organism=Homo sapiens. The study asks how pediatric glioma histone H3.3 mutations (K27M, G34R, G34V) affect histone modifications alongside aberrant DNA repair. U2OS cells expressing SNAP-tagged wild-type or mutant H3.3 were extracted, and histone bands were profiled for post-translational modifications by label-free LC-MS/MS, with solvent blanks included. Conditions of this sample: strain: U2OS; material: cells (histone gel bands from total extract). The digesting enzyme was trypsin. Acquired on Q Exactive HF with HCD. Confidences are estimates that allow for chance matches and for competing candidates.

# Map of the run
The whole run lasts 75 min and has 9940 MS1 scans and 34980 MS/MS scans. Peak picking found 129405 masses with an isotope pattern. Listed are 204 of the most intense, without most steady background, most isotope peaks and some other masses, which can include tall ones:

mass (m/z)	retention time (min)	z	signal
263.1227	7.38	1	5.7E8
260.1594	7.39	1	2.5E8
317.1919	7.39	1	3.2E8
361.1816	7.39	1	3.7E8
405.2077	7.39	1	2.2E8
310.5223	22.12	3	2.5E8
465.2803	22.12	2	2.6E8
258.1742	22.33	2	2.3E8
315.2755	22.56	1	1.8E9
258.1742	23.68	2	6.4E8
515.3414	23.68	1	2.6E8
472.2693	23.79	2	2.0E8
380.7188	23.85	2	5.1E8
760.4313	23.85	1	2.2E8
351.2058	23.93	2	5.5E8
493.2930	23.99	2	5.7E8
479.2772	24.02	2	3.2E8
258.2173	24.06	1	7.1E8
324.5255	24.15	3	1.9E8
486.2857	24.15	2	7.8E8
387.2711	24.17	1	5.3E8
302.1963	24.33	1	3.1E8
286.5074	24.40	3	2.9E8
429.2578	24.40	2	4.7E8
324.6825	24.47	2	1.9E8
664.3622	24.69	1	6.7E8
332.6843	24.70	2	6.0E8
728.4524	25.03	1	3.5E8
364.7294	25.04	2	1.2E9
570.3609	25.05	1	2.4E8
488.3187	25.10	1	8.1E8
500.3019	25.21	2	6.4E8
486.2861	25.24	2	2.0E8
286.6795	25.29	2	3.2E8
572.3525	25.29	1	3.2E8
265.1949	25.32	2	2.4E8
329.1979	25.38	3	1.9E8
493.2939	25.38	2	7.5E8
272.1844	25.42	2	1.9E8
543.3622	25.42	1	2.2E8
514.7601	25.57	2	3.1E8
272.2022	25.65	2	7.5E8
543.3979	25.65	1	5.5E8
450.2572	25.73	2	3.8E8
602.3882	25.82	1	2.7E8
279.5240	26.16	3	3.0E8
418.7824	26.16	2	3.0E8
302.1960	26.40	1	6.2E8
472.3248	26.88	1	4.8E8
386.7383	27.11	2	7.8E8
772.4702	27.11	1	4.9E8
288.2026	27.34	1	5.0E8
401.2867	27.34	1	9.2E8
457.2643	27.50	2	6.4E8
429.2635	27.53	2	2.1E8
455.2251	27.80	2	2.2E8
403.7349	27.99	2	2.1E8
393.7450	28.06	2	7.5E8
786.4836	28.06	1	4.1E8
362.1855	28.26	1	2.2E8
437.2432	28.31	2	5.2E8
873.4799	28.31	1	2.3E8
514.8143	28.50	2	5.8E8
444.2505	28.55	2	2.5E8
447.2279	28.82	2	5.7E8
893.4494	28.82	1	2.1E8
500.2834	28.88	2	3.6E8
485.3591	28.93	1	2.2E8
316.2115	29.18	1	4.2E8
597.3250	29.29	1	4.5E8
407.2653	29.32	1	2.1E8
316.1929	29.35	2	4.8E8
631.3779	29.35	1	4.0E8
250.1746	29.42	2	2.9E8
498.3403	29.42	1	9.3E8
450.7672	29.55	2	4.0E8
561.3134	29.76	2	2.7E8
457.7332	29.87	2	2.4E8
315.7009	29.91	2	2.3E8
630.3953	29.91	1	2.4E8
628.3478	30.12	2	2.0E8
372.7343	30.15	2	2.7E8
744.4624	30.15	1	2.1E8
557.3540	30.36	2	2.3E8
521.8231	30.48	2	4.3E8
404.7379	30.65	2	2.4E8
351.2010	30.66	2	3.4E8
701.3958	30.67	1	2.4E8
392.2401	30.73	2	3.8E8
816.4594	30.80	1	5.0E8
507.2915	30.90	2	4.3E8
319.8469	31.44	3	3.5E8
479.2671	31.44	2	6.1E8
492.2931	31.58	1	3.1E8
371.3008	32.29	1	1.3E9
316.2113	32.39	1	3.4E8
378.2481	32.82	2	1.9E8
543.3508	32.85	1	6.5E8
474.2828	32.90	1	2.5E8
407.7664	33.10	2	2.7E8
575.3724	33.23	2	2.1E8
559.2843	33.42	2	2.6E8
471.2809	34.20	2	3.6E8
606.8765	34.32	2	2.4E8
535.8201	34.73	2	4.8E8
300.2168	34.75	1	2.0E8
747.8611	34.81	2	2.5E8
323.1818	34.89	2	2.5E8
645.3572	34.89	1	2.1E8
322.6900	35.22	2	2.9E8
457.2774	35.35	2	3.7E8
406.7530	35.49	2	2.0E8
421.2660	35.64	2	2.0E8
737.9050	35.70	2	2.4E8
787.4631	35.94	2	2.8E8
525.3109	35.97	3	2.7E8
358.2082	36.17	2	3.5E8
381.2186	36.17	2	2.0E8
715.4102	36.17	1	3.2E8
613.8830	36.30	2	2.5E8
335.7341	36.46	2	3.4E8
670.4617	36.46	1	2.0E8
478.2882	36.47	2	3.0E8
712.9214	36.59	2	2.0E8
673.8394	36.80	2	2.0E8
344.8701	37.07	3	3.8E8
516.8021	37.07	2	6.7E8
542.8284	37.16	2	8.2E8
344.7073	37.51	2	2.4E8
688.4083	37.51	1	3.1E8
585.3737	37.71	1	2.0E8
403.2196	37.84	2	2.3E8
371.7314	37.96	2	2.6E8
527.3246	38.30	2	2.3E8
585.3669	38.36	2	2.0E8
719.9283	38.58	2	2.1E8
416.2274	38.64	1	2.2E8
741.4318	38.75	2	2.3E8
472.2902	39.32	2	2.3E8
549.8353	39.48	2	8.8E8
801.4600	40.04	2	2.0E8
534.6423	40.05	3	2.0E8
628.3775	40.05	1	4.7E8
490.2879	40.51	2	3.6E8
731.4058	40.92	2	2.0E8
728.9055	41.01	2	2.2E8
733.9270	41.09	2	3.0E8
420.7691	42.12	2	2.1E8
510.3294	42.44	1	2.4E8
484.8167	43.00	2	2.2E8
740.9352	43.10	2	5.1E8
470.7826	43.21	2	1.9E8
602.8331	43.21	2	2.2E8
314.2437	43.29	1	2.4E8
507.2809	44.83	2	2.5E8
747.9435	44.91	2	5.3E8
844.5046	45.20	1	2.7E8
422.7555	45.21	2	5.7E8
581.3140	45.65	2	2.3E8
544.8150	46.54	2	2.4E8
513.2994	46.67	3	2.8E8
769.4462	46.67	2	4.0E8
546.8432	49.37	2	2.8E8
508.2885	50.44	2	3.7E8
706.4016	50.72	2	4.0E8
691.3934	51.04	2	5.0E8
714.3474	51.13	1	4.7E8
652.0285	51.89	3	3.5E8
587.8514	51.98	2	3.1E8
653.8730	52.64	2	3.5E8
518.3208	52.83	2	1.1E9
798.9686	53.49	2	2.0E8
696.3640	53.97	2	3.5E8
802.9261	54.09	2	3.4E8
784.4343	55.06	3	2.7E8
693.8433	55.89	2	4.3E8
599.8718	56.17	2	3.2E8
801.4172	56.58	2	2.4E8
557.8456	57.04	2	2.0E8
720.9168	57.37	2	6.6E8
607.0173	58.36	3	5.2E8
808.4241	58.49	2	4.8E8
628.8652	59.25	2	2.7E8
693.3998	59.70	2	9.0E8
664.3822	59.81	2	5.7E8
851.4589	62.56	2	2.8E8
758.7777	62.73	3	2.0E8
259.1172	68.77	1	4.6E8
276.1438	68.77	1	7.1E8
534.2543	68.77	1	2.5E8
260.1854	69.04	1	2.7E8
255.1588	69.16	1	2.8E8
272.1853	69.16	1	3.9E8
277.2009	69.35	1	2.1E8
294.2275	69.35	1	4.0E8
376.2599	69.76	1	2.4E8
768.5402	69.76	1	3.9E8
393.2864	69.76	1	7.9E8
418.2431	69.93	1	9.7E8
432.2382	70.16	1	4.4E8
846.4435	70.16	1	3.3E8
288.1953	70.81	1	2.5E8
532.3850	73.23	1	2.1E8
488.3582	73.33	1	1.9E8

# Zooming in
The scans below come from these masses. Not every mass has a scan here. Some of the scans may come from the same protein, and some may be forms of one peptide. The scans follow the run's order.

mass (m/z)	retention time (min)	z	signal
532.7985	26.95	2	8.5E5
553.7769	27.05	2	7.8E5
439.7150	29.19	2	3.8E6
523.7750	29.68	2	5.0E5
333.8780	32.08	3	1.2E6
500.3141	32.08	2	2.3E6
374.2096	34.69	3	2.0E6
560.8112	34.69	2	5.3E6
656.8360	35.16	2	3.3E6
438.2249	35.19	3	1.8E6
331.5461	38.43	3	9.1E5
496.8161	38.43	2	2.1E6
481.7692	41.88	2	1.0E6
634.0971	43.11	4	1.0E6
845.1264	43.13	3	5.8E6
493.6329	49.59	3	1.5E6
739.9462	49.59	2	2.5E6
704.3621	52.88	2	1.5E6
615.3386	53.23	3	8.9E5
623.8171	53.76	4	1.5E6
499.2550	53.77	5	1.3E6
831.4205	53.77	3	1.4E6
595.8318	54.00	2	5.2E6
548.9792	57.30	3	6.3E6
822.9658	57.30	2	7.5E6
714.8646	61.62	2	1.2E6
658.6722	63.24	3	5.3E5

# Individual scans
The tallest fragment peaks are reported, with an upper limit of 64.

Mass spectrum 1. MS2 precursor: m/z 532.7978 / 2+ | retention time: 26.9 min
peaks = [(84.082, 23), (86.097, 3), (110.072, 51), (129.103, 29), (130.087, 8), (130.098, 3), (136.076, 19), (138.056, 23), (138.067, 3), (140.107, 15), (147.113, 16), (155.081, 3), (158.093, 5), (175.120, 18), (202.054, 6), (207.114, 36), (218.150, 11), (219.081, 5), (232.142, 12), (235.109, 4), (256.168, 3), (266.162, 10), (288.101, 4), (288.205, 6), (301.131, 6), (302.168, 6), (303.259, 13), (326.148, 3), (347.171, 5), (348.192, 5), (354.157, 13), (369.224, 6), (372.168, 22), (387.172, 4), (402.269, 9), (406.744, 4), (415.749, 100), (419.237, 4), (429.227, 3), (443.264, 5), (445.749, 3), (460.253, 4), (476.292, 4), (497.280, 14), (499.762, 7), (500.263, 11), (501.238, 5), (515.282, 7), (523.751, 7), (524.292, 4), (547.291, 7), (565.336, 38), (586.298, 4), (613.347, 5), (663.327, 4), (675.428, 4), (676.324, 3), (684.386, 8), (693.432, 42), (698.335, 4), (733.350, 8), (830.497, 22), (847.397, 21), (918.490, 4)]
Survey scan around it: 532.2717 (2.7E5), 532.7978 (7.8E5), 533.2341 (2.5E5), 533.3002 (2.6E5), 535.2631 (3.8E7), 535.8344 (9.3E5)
Possible peptides:
  AYHKYK(prop)AK: good
Peak identities:
Imm-K-NH3 84.082
Imm-H 110.072
y1-H2O 129.103
y1-NH3 130.087
Imm-Y 136.076
y1 147.113
a2 207.114
y2 218.150
b2 235.109
K(prop)A internal 256.168
HK internal 266.162
YH internal 301.131
YK(prop) internal 348.192
b3-H2O 354.157
b3 372.168
y3 402.269
y6++ 415.749
YHK internal 429.227
KYK(prop) internal 476.292
y7++ 497.280
b4 500.263
y4 565.336
HKYK(prop) internal 613.347
b5 663.327
y5 693.432
y6 830.497
b7 918.490

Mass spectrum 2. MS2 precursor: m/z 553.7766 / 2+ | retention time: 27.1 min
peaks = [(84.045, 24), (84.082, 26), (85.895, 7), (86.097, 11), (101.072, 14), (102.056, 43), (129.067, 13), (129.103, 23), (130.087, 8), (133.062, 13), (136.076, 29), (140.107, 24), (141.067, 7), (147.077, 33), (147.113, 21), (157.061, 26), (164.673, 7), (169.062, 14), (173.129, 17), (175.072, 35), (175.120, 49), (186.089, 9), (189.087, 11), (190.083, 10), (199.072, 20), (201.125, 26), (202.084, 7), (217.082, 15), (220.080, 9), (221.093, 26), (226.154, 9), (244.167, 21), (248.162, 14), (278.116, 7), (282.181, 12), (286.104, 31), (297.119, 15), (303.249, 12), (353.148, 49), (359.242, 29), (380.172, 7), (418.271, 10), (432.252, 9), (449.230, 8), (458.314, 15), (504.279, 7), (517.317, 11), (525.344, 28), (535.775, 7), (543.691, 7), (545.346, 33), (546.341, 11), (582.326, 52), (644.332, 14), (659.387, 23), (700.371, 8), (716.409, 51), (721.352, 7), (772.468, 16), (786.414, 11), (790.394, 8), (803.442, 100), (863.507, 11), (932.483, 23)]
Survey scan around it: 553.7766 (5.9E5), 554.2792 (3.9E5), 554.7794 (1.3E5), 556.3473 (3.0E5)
Possible peptides:
  SSESGNSVK(prop)R: good
Peak identities:
Imm-E-H2O 84.045
Imm-E 102.056
a2 147.077
b2-H2O 157.061
b2 175.072
y1 175.120
b3-H2O 286.104
y2 359.242
y3 458.314
y4 545.346
y5 659.387
y6 716.409
y7-NH3 786.414
y7 803.442
y8 932.483

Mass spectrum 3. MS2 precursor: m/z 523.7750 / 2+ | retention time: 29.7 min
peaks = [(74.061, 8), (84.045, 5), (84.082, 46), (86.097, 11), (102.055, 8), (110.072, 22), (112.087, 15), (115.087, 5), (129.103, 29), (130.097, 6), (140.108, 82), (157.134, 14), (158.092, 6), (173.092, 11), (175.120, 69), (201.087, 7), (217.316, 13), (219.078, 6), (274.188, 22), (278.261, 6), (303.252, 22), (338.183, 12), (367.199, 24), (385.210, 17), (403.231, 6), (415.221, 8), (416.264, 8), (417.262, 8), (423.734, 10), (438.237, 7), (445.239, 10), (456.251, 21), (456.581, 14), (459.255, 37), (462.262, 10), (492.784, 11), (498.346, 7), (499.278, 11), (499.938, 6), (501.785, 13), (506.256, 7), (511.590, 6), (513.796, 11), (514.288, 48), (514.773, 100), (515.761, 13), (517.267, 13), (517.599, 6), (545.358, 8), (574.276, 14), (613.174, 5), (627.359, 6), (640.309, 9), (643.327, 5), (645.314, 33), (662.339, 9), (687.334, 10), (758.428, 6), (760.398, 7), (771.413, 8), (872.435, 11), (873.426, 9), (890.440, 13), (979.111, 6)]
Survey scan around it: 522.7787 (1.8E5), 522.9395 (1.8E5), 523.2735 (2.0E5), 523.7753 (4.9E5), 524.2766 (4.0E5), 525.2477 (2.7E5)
Possible peptides:
  EAK(prop)AEMRR: good
Peak identities:
Imm-E-H2O 84.045
a1 102.055
Imm-R-NH3 112.087
y1-NH3 158.092
a2 173.092
y1 175.120
b2 201.087
b3-H2O 367.199
b3 385.210
y6-NH3++ 415.221
y6++ 423.734
b4-H2O 438.237
y3-NH3 445.239
b4 456.251
y7++ 459.255
y3 462.262
prec-H2O++ 514.773
y4-NH3 574.276
y5-NH3 645.314
y5 662.339
b7 872.435

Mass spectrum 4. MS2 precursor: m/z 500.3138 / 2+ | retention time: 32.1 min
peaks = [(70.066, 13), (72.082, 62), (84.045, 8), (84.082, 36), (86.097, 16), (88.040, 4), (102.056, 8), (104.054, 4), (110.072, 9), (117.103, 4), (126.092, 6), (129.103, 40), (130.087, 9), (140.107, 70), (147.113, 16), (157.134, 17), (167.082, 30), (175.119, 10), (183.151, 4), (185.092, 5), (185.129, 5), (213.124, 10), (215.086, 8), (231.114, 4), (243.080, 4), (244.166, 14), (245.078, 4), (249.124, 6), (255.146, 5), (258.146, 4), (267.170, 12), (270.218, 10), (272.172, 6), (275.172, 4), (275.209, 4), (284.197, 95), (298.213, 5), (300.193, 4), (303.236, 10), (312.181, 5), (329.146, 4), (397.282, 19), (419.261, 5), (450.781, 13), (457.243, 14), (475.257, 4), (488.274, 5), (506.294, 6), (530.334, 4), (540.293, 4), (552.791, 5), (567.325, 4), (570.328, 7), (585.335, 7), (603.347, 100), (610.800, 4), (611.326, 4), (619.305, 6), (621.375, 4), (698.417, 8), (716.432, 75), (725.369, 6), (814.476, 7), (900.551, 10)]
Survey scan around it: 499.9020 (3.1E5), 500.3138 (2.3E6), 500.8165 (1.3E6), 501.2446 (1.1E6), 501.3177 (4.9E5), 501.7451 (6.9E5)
Possible peptides:
  VK(prop)LPSGSKK: good
Peak identities:
Imm-P 70.066
Imm-V 72.082
Imm-K-NH3 84.082
Imm-L/I 86.097
y1-H2O 129.103
y1-NH3 130.087
y1 147.113
PS-H2O internal 167.082
PS internal 185.092
b2-NH3 267.170
K(prop)L-CO internal 270.218
y2 275.209
b2 284.197
K(prop)L internal 298.213
PSGS internal 329.146
b3 397.282
y4 419.261
y8++ 450.781
PSGSK internal 457.243
y5 506.294
y6-H2O 585.335
y6 603.347
y7-H2O 698.417
y7 716.432
y8 900.551

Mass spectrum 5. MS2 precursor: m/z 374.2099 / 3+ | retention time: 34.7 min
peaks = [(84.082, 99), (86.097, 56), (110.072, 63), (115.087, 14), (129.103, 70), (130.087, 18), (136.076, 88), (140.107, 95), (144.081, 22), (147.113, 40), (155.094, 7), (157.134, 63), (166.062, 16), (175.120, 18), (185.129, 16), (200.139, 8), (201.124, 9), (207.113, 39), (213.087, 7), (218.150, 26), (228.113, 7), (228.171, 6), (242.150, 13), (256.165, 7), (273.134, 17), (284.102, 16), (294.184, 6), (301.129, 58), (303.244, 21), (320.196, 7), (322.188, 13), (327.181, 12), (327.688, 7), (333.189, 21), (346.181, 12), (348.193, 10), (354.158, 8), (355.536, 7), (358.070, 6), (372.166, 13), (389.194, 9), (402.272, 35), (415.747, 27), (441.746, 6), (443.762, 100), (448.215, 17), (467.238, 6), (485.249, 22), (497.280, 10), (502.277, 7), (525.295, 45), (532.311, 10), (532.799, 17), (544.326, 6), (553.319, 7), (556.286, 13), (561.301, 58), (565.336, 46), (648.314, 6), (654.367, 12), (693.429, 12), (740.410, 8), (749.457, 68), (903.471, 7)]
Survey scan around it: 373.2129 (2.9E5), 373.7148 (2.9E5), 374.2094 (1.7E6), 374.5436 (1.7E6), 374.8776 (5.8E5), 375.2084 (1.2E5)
Compared with scan 1, the neutral mass is about 56.03 Da heavier. The peaks in common include scan 1's b3, y1, y2, y3 and y4. Shifted by that mass, divided by the ion's charge: that scan's b4 to 556.286, y5 to 749.457, y6++ to 443.762, y7++ to 525.295.
Possible peptides:
  AYHK(prop)YK(prop)AK: good
Peak identities:
Imm-K-NH3 84.082
Imm-H 110.072
y1-H2O 129.103
y1-NH3 130.087
Imm-Y 136.076
y1 147.113
y2-H2O 200.139
y2-NH3 201.124
a2 207.113
y2 218.150
b3-H2O 354.158
b3 372.166
y3 402.272
y6++ 443.762
YHK(prop) internal 485.249
y7++ 525.295
K(prop)YK(prop) internal 532.311
b4 556.286
y4 565.336
YHK(prop)Y internal 648.314
y5 749.457
b6 903.471

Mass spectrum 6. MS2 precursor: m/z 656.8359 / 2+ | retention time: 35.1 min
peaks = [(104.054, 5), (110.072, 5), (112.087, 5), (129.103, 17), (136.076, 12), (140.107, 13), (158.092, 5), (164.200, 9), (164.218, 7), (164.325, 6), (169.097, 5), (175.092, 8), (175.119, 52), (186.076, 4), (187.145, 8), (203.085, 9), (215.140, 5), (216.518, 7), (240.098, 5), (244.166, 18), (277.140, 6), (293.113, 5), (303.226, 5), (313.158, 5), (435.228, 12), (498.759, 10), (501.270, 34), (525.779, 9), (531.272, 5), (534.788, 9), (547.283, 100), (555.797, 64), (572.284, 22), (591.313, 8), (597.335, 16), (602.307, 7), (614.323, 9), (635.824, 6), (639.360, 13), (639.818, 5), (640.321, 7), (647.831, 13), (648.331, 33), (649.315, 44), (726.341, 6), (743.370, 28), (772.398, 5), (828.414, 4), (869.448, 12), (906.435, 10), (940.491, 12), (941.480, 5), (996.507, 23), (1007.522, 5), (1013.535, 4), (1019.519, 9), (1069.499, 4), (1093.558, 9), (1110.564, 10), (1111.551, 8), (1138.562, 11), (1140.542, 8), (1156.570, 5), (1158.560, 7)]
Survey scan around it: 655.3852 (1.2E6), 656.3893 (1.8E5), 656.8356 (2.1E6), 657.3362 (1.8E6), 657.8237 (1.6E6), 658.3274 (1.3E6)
Possible peptides:
  MAPPASRAPQMR: firm
Peak identities:
Imm-M 104.054
Imm-R-NH3 112.087
y1-NH3 158.092
AP internal 169.097
a2 175.092
y1 175.119
b2 203.085
y9-NH3++ 498.759
y4 531.272
y10-NH3++ 547.283
y10++ 555.797
y11++ 591.313
y5 602.307
prec-H2O++ 647.831
prec-NH3++ 648.331
y7-NH3 828.414
y9-NH3 996.507
b10 1007.522
y9 1013.535
y10-NH3 1093.558
y10 1110.564
b11 1138.562

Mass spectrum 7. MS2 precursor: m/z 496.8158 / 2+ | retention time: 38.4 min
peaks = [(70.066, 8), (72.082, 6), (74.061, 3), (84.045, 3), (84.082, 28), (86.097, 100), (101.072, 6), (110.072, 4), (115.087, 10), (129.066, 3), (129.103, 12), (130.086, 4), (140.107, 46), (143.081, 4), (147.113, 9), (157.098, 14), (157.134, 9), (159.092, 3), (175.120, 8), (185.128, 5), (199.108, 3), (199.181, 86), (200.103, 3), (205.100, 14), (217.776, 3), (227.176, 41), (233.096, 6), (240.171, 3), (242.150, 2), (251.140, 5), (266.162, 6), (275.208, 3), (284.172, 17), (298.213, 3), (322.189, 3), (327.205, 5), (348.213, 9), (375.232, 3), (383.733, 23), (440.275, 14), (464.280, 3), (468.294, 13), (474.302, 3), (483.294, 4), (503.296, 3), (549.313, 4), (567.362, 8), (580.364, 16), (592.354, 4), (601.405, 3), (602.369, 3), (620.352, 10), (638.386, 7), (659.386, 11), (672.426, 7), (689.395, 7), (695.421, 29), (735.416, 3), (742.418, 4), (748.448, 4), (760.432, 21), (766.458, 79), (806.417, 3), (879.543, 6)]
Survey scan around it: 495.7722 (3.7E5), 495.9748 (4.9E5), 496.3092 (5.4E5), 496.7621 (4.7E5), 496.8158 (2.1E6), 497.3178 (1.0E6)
Possible peptides:
  LLAGAVK(prop)HK: good
Peak identities:
Imm-V 72.082
Imm-K-NH3 84.082
Imm-L/I 86.097
AG-CO internal 101.072
Imm-H 110.072
AG internal 129.066
y1-H2O 129.103
y1-NH3 130.086
y1 147.113
LA-CO internal 157.134
LA internal 185.128
a2 199.181
AGA internal 200.103
b2 227.176
LAG internal 242.150
y2-H2O 266.162
y2 284.172
b3 298.213
K(prop)H internal 322.189
y6++ 348.213
y7++ 383.733
y8++ 440.275
y3 468.294
y4 567.362
y6 695.421
y7 766.458
y8 879.543

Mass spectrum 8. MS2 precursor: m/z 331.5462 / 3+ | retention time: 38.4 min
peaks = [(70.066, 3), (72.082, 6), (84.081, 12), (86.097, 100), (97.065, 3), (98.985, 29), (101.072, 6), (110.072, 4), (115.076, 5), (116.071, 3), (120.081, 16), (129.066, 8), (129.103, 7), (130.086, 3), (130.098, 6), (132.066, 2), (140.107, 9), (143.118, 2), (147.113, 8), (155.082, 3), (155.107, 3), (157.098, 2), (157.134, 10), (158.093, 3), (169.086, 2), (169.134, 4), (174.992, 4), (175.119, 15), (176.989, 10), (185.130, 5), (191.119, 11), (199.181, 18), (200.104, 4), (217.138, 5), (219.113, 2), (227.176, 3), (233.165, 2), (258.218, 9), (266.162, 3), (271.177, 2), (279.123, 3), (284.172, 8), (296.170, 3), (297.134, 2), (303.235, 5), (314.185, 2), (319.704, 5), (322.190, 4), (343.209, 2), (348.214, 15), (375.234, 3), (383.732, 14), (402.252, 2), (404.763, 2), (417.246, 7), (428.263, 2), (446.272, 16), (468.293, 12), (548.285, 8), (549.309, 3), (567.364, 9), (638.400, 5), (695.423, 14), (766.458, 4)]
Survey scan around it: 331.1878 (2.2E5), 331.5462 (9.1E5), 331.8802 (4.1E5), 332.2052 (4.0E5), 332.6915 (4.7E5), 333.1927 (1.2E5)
The same neutral mass as scan 7, in a different charge state and at about the same time. The peaks in common include that scan's y1, y2, y3, y4, y6, y6++, y7 and y7++.
Possible peptides:
  LLAGAVK(prop)HK: good
Peak identities:
Imm-V 72.082
Imm-K-NH3 84.081
Imm-L/I 86.097
AG-CO internal 101.072
Imm-H 110.072
AG internal 129.066
y1-H2O 129.103
y1-NH3 130.086
y1 147.113
LA-CO internal 157.134
LA internal 185.130
a2 199.181
AGA internal 200.104
b2 227.176
y2-H2O 266.162
y2 284.172
y5++ 319.704
K(prop)H internal 322.190
y6++ 348.214
y7++ 383.732
y3 468.293
y4 567.364
y5 638.400
y6 695.423
y7 766.458

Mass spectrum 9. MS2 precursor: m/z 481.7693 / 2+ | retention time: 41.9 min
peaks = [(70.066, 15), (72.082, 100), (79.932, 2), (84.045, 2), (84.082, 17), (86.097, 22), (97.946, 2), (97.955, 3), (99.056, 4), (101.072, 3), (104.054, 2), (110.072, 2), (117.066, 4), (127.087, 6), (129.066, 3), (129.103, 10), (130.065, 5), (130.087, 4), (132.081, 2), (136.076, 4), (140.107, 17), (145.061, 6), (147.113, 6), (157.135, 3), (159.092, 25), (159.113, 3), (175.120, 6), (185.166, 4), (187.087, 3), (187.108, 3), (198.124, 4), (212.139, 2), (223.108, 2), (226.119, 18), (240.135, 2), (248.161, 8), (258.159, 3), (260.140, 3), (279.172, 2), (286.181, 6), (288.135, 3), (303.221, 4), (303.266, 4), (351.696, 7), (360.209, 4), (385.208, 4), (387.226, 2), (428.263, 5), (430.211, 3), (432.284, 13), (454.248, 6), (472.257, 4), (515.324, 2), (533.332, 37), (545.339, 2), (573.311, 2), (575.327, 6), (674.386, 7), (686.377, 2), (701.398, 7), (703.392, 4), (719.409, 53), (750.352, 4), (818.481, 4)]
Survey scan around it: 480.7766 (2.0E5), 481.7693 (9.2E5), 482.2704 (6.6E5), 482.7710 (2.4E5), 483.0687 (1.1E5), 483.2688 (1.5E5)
Possible peptides:
  GSVWTK(prop)TK: good
Peak identities:
Imm-V 72.082
Imm-K-NH3 84.082
a2 117.066
y1-H2O 129.103
y1-NH3 130.087
b2 145.061
y1 147.113
Imm-W 159.092
SV-CO internal 159.113
SV internal 187.108
b3-H2O 226.119
y2 248.161
WT-CO internal 260.140
WT internal 288.135
y5-NH3++ 351.696
y5++ 360.209
TK(prop)T internal 387.226
b4 430.211
y3 432.284
WTK(prop)-H2O internal 454.248
WTK(prop) internal 472.257
y4-H2O 515.324
y4 533.332
y5-H2O 701.398
y5 719.409
y6 818.481

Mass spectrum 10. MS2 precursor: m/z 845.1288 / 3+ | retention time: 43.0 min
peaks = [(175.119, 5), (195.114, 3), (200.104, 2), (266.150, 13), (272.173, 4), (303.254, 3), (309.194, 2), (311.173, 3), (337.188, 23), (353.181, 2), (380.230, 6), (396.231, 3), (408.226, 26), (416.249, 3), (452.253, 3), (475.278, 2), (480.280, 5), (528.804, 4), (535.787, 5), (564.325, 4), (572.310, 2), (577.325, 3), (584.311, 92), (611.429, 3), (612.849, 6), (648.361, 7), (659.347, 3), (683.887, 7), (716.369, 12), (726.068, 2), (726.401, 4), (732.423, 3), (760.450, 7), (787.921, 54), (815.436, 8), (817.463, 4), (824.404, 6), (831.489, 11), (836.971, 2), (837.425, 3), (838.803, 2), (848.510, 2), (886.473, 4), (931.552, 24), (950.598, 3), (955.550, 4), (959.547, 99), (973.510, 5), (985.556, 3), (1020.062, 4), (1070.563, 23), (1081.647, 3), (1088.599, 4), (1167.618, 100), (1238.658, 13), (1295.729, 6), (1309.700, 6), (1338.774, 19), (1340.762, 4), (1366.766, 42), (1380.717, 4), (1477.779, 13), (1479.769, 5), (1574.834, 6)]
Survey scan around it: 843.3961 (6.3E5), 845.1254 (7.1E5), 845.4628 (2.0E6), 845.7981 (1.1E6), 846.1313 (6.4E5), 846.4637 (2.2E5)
Possible peptides:
  AAPRPAPVAQPPAAAPPSAVGSSAAAPR: firm
Peak identities:
y1 175.119
PP internal 195.114
AQ internal 200.104
PAP internal 266.150
y2 272.173
PAAA internal 311.173
PPAA internal 337.188
APPS internal 353.181
b4 396.231
y9++ 408.226
b9++ 416.249
PPSAV internal 452.253
b5-H2O 475.278
b10++ 480.280
b11++ 528.804
y12++ 535.787
b6 564.325
y6 572.310
b12++ 577.325
y13++ 584.311
b13++ 612.849
b14++ 648.361
y7 659.347
b15++ 683.887
y8 716.369
b16++ 732.423
b8 760.450
y18++ 787.921
y9 815.436
b9 831.489
y10 886.473
a10 931.552
b10 959.547
y11 973.510
y12 1070.563
y13 1167.618
y14 1238.658
b14 1295.729
y15 1309.700
a15 1338.774
b15 1366.766
y16 1380.717
y17 1477.779
y18 1574.834

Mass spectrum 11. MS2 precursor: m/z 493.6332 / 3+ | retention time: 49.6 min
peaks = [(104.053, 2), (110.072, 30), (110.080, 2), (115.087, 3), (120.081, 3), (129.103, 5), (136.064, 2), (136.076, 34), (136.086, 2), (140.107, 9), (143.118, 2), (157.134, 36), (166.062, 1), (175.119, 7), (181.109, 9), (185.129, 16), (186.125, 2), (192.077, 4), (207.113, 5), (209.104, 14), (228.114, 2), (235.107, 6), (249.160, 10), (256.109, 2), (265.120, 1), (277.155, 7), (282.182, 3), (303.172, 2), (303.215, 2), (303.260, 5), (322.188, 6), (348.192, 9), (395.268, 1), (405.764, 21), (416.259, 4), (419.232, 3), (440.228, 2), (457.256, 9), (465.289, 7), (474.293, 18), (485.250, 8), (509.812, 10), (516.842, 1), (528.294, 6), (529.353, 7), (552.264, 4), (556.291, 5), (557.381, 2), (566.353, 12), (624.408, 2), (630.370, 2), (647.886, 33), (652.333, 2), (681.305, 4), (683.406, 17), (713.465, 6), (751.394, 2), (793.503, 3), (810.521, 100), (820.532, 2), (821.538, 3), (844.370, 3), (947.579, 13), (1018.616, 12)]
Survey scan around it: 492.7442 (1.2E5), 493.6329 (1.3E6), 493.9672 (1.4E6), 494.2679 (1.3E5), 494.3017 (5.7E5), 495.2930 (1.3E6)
Possible peptides:
  LAYIAHPK(prop)LGK(prop)R: good
Peak identities:
Imm-H 110.072
Imm-Y 136.076
a2 157.134
y1 175.119
AH-CO internal 181.109
b2 185.129
AY-CO internal 207.113
AH internal 209.104
AY internal 235.107
YI-CO internal 249.160
YI internal 277.155
PK(prop) internal 282.182
IAH internal 322.188
b3 348.192
PK(prop)L internal 395.268
y6++ 405.764
y3 416.259
AYIA internal 419.232
y7++ 474.293
YIAH internal 485.250
y8++ 509.812
y9++ 566.353
y10++ 647.886
y11++ 683.406
y5 713.465
y6 810.521
y7 947.579
y8 1018.616

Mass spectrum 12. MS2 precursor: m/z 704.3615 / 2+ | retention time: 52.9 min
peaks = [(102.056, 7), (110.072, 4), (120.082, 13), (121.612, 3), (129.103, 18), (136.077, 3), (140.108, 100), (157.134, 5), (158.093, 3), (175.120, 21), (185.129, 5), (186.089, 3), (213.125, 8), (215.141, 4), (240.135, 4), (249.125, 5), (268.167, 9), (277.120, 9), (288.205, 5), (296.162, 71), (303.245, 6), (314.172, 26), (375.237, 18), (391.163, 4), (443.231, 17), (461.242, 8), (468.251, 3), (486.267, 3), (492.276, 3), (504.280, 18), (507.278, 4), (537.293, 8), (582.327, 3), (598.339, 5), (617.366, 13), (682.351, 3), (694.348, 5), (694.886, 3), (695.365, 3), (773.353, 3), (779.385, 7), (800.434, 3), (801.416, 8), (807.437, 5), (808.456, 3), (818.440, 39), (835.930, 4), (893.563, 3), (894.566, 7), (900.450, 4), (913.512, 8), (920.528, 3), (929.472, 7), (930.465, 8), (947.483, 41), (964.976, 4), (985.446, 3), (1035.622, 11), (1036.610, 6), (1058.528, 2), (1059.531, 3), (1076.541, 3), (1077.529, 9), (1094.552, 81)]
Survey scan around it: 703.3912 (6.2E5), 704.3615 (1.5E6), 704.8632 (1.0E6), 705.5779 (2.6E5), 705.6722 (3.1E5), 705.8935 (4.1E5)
Possible peptides:
  EK(prop)FENSIESLR: good
Peak identities:
a1 102.056
Imm-F 120.082
y1-NH3 158.093
y1 175.120
FE-CO internal 249.125
FE internal 277.120
y2 288.205
b2-H2O 296.162
b2 314.172
y3 375.237
FEN internal 391.163
b3-H2O 443.231
b3 461.242
y4-H2O 486.267
y4 504.280
y5 617.366
b6-H2O 773.353
y7-H2O 800.434
y7-NH3 801.416
y7 818.440
y8-H2O 929.472
y8-NH3 930.465
y8 947.483
y9-H2O 1076.541
y9-NH3 1077.529
y9 1094.552

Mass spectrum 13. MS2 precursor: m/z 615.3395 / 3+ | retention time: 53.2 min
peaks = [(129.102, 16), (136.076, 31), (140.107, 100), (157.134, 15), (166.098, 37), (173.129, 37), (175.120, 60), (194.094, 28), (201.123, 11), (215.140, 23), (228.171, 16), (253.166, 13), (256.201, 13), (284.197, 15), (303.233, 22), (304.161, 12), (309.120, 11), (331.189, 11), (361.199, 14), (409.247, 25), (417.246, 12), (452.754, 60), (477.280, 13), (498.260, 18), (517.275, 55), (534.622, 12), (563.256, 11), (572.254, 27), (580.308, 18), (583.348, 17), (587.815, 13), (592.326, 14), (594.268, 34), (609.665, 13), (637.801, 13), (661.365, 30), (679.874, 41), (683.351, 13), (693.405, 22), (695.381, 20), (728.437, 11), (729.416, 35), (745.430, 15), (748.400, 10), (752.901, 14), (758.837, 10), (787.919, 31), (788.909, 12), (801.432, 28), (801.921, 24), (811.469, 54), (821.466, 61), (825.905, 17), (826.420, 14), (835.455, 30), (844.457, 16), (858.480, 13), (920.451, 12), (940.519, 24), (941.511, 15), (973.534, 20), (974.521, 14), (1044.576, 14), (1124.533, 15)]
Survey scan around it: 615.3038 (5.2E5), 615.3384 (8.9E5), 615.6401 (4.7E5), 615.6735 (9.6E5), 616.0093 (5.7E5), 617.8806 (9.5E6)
Possible peptides:
  LREALLDESRPLFER: firm
Peak identities:
y1 175.120
b2-NH3 253.166
y2 304.161
y5++ 331.189
y7++ 452.754
y8++ 517.275
b5 583.348
b10++ 592.326
prec-NH3+++ 609.665
y5 661.365
y13++ 787.919
b7 811.469
b14++ 835.455
b8 940.519

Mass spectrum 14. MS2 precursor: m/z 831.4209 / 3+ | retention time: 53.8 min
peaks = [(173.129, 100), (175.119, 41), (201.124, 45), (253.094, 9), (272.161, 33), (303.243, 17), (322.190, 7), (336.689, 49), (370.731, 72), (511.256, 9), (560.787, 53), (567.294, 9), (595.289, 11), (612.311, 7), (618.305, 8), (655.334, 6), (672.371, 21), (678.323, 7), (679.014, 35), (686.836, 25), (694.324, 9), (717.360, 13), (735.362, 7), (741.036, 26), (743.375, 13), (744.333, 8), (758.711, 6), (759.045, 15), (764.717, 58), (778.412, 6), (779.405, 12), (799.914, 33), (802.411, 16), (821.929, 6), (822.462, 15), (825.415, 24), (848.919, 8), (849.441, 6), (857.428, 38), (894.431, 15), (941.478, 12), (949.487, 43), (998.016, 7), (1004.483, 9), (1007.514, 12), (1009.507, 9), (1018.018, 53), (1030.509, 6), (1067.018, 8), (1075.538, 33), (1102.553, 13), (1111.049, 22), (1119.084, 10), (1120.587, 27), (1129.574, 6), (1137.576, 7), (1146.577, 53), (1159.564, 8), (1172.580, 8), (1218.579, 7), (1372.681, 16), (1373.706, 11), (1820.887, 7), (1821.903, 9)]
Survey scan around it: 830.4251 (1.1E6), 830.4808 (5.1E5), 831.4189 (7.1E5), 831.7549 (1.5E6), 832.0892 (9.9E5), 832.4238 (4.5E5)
Possible peptides:
  SIAADHK(prop)DLIHDVSFDFHGRR: good
Peak identities:
a2 173.129
y1 175.119
b2 201.124
DH internal 253.094
b3 272.161
HK(prop) internal 322.190
y5++ 336.689
y8++ 511.256
y9++ 560.787
b6 595.289
y10++ 618.305
y5 672.371
y18+++ 741.036
y12++ 743.375
y19+++ 764.717
b7 779.405
y13++ 799.914
y20+++ 802.411
prec-H2O+++ 825.415
y14-NH3++ 848.919
y14++ 857.428
b8 894.431
y15++ 949.487
y8-NH3 1004.483
b9 1007.514
y16-NH3++ 1009.507
y16++ 1018.018
y17-NH3++ 1067.018
y17++ 1075.538
y9-H2O 1102.553
y18++ 1111.049
y19-H2O++ 1137.576
y19++ 1146.577
b20++ 1159.564
y10-NH3 1218.579
b12 1372.681
b16 1820.887
b16 13C 1821.903

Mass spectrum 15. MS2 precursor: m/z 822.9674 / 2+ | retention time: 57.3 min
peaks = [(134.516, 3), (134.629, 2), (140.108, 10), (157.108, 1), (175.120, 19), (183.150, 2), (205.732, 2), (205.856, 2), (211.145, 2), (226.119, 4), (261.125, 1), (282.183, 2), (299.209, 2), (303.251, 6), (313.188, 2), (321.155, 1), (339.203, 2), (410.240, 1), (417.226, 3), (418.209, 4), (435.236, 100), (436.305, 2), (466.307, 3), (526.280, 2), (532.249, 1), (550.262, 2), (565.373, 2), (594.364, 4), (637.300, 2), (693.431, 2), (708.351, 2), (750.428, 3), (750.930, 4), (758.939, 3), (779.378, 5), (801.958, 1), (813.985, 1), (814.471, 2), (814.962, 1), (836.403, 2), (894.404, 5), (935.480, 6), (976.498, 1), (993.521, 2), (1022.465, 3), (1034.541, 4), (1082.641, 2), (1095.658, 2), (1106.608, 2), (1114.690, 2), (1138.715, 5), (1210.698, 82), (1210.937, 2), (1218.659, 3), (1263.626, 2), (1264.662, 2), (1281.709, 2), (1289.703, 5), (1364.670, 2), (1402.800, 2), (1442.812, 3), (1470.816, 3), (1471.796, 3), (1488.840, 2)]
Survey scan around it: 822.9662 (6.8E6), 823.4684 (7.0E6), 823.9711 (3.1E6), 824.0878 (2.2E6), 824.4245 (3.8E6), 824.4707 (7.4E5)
Possible peptides:
  GAPLAK(prop)VVFRDPYR: good
Peak identities:
y1-H2O 157.108
y1 175.120
PL-CO internal 183.150
PL internal 211.145
b3 226.119
PY internal 261.125
APL internal 282.183
y2-NH3 321.155
b4 339.203
b5 410.240
y3-H2O 417.226
y3-NH3 418.209
y3 435.236
PLAK(prop) internal 466.307
y4-H2O 532.249
y4 550.262
PLAK(prop)V internal 565.373
b6 594.364
b7 693.431
y12-NH3++ 750.428
y12-NH3++ 13C 750.930
y12++ 758.939
y6-NH3 836.403
y7-NH3 935.480
y8-NH3 1034.541
b10 1095.658
b11 1210.698
y9-NH3 1218.659
y10-NH3 1289.703
y11-NH3 1402.800
a13 1442.812
b13 1470.816

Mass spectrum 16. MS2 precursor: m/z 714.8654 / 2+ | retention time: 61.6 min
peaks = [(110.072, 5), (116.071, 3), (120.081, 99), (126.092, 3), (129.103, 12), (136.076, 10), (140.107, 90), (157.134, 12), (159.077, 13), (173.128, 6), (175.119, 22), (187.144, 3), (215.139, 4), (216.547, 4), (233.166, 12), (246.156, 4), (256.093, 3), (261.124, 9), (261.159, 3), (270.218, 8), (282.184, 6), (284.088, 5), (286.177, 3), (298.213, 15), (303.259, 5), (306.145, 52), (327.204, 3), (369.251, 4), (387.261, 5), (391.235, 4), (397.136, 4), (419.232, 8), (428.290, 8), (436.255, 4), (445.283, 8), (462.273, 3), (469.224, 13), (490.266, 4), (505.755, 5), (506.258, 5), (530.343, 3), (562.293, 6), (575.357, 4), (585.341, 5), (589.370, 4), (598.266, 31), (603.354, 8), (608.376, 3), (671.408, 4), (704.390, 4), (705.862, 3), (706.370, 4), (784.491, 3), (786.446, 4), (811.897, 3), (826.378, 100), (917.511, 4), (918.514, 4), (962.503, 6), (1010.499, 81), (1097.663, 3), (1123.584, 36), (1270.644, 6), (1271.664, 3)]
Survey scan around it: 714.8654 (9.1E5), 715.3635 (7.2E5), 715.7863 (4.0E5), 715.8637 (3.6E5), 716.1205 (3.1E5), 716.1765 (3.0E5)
Possible peptides:
  TGFLK(prop)IDEYMR: good
Peak identities:
Imm-F 120.081
Imm-Y 136.076
b2 159.077
y1 175.119
FL-CO internal 233.166
FL internal 261.159
LK(prop)-CO internal 270.218
LK(prop) internal 298.213
b3 306.145
a4 391.235
b4 419.232
FLK(prop) internal 445.283
y3 469.224
y7++ 505.755
y7++ 13C 506.258
b9++ 562.293
a5 575.357
b5-H2O 585.341
y4 598.266
b5 603.354
prec-H2O++ 705.862
y6 826.378
y7 1010.499
b9 1123.584
y9 1270.644

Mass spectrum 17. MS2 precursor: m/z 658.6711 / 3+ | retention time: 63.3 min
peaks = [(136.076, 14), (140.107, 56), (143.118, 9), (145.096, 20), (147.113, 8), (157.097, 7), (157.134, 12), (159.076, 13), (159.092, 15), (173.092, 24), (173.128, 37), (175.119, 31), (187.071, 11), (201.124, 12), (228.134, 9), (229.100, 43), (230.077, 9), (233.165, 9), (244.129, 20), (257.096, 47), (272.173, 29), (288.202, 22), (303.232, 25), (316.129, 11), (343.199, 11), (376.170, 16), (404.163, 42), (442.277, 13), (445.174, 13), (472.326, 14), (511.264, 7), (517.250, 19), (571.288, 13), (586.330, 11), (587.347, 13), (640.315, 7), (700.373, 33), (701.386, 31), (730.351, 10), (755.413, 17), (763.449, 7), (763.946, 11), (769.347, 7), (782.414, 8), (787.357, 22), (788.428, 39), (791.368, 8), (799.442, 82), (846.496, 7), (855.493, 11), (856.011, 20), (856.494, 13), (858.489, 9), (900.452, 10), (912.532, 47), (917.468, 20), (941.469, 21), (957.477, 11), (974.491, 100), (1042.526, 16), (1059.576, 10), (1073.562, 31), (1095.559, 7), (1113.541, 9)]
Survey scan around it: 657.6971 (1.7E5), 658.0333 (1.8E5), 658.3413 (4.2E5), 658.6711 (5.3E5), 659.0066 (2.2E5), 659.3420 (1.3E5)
Possible peptides:
  TAAVWEEIVGESNDK(prop)LR as its M+1 isotope: good
Peak identities:
a2 145.096
Imm-W 159.092
b2 173.092
y1 175.119
b3 244.129
y2 288.202
b4 343.199
WEE internal 445.174
y3 472.326
b5-H2O 511.264
y4 587.347
b6-H2O 640.315
y5 701.386
b7-H2O 769.347
b7 787.357
y6 788.428
b8 900.452
y7 917.468
y8-NH3 957.477
y8 974.491
y9 1073.562

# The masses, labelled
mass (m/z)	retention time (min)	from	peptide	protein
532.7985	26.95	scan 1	AYHKYK(prop)AK	RPL8
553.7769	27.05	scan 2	SSESGNSVK(prop)R	PSME3IP1
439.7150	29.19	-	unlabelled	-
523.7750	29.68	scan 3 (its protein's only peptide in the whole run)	EAK(prop)AEMRR	ARCN1 (rests on one peptide)
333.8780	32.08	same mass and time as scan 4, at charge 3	VK(prop)LPSGSKK	RPL8
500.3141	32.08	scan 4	VK(prop)LPSGSKK	RPL8
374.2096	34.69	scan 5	AYHK(prop)YK(prop)AK	RPL8
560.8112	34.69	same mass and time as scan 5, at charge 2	AYHK(prop)YK(prop)AK	RPL8
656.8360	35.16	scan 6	MAPPASRAPQMR	CHCHD2 (or a close relative)
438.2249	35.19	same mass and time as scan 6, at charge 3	MAPPASRAPQMR	CHCHD2 (or a close relative)
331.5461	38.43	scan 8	LLAGAVK(prop)HK	PSME3IP1
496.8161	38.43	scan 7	LLAGAVK(prop)HK	PSME3IP1
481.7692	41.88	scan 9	GSVWTK(prop)TK	LMAN1
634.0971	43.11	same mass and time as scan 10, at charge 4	AAPRPAPVAQPPAAAPPSAVGSSAAAPR	CHCHD2 (or a close relative)
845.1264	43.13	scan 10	AAPRPAPVAQPPAAAPPSAVGSSAAAPR	CHCHD2 (or a close relative)
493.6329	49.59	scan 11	LAYIAHPK(prop)LGK(prop)R	RPL29
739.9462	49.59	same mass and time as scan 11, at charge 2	LAYIAHPK(prop)LGK(prop)R	RPL29
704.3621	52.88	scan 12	EK(prop)FENSIESLR	LACTB
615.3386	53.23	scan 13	LREALLDESRPLFER	DOHH
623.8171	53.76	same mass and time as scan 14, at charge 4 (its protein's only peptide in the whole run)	SIAADHK(prop)DLIHDVSFDFHGRR	SEH1L (rests on one peptide)
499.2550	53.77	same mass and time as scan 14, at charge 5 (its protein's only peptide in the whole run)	SIAADHK(prop)DLIHDVSFDFHGRR	SEH1L (rests on one peptide)
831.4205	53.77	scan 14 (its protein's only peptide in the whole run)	SIAADHK(prop)DLIHDVSFDFHGRR	SEH1L (rests on one peptide)
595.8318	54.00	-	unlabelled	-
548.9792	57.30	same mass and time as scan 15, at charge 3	GAPLAK(prop)VVFRDPYR	RPL8
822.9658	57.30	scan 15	GAPLAK(prop)VVFRDPYR	RPL8
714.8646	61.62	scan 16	TGFLK(prop)IDEYMR	PPM1B
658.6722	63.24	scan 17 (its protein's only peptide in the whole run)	TAAVWEEIVGESNDK(prop)LR as its M+1 isotope	SEH1L (rests on one peptide)

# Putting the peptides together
- Scans 1, 4, 5 and 15: 3 peptides of Large ribosomal subunit protein uL2 (RPL8, P62917). These scans cover residues 55-68, 148-156 and 185-192 of its 257 residues.
- Scans 2, 7 and 8: 2 peptides of PSME3-interacting protein (PSME3IP1, Q9GZU8). These scans cover residues 152-170 of its 254 residues.
- Scans 6 and 10: 2 peptides of Coiled-coil-helix-coiled-coil-helix domain-containing protein 2 (CHCHD2, Q9Y6H1). These scans cover residues 12-51 of its 151 residues. Each could also come from a close relative.
- Scans 14 and 17: 2 peptides of Nucleoporin SEH1 (SEH1L, Q96EE3). These scans cover residues 6-26 and 82-98 of its 360 residues.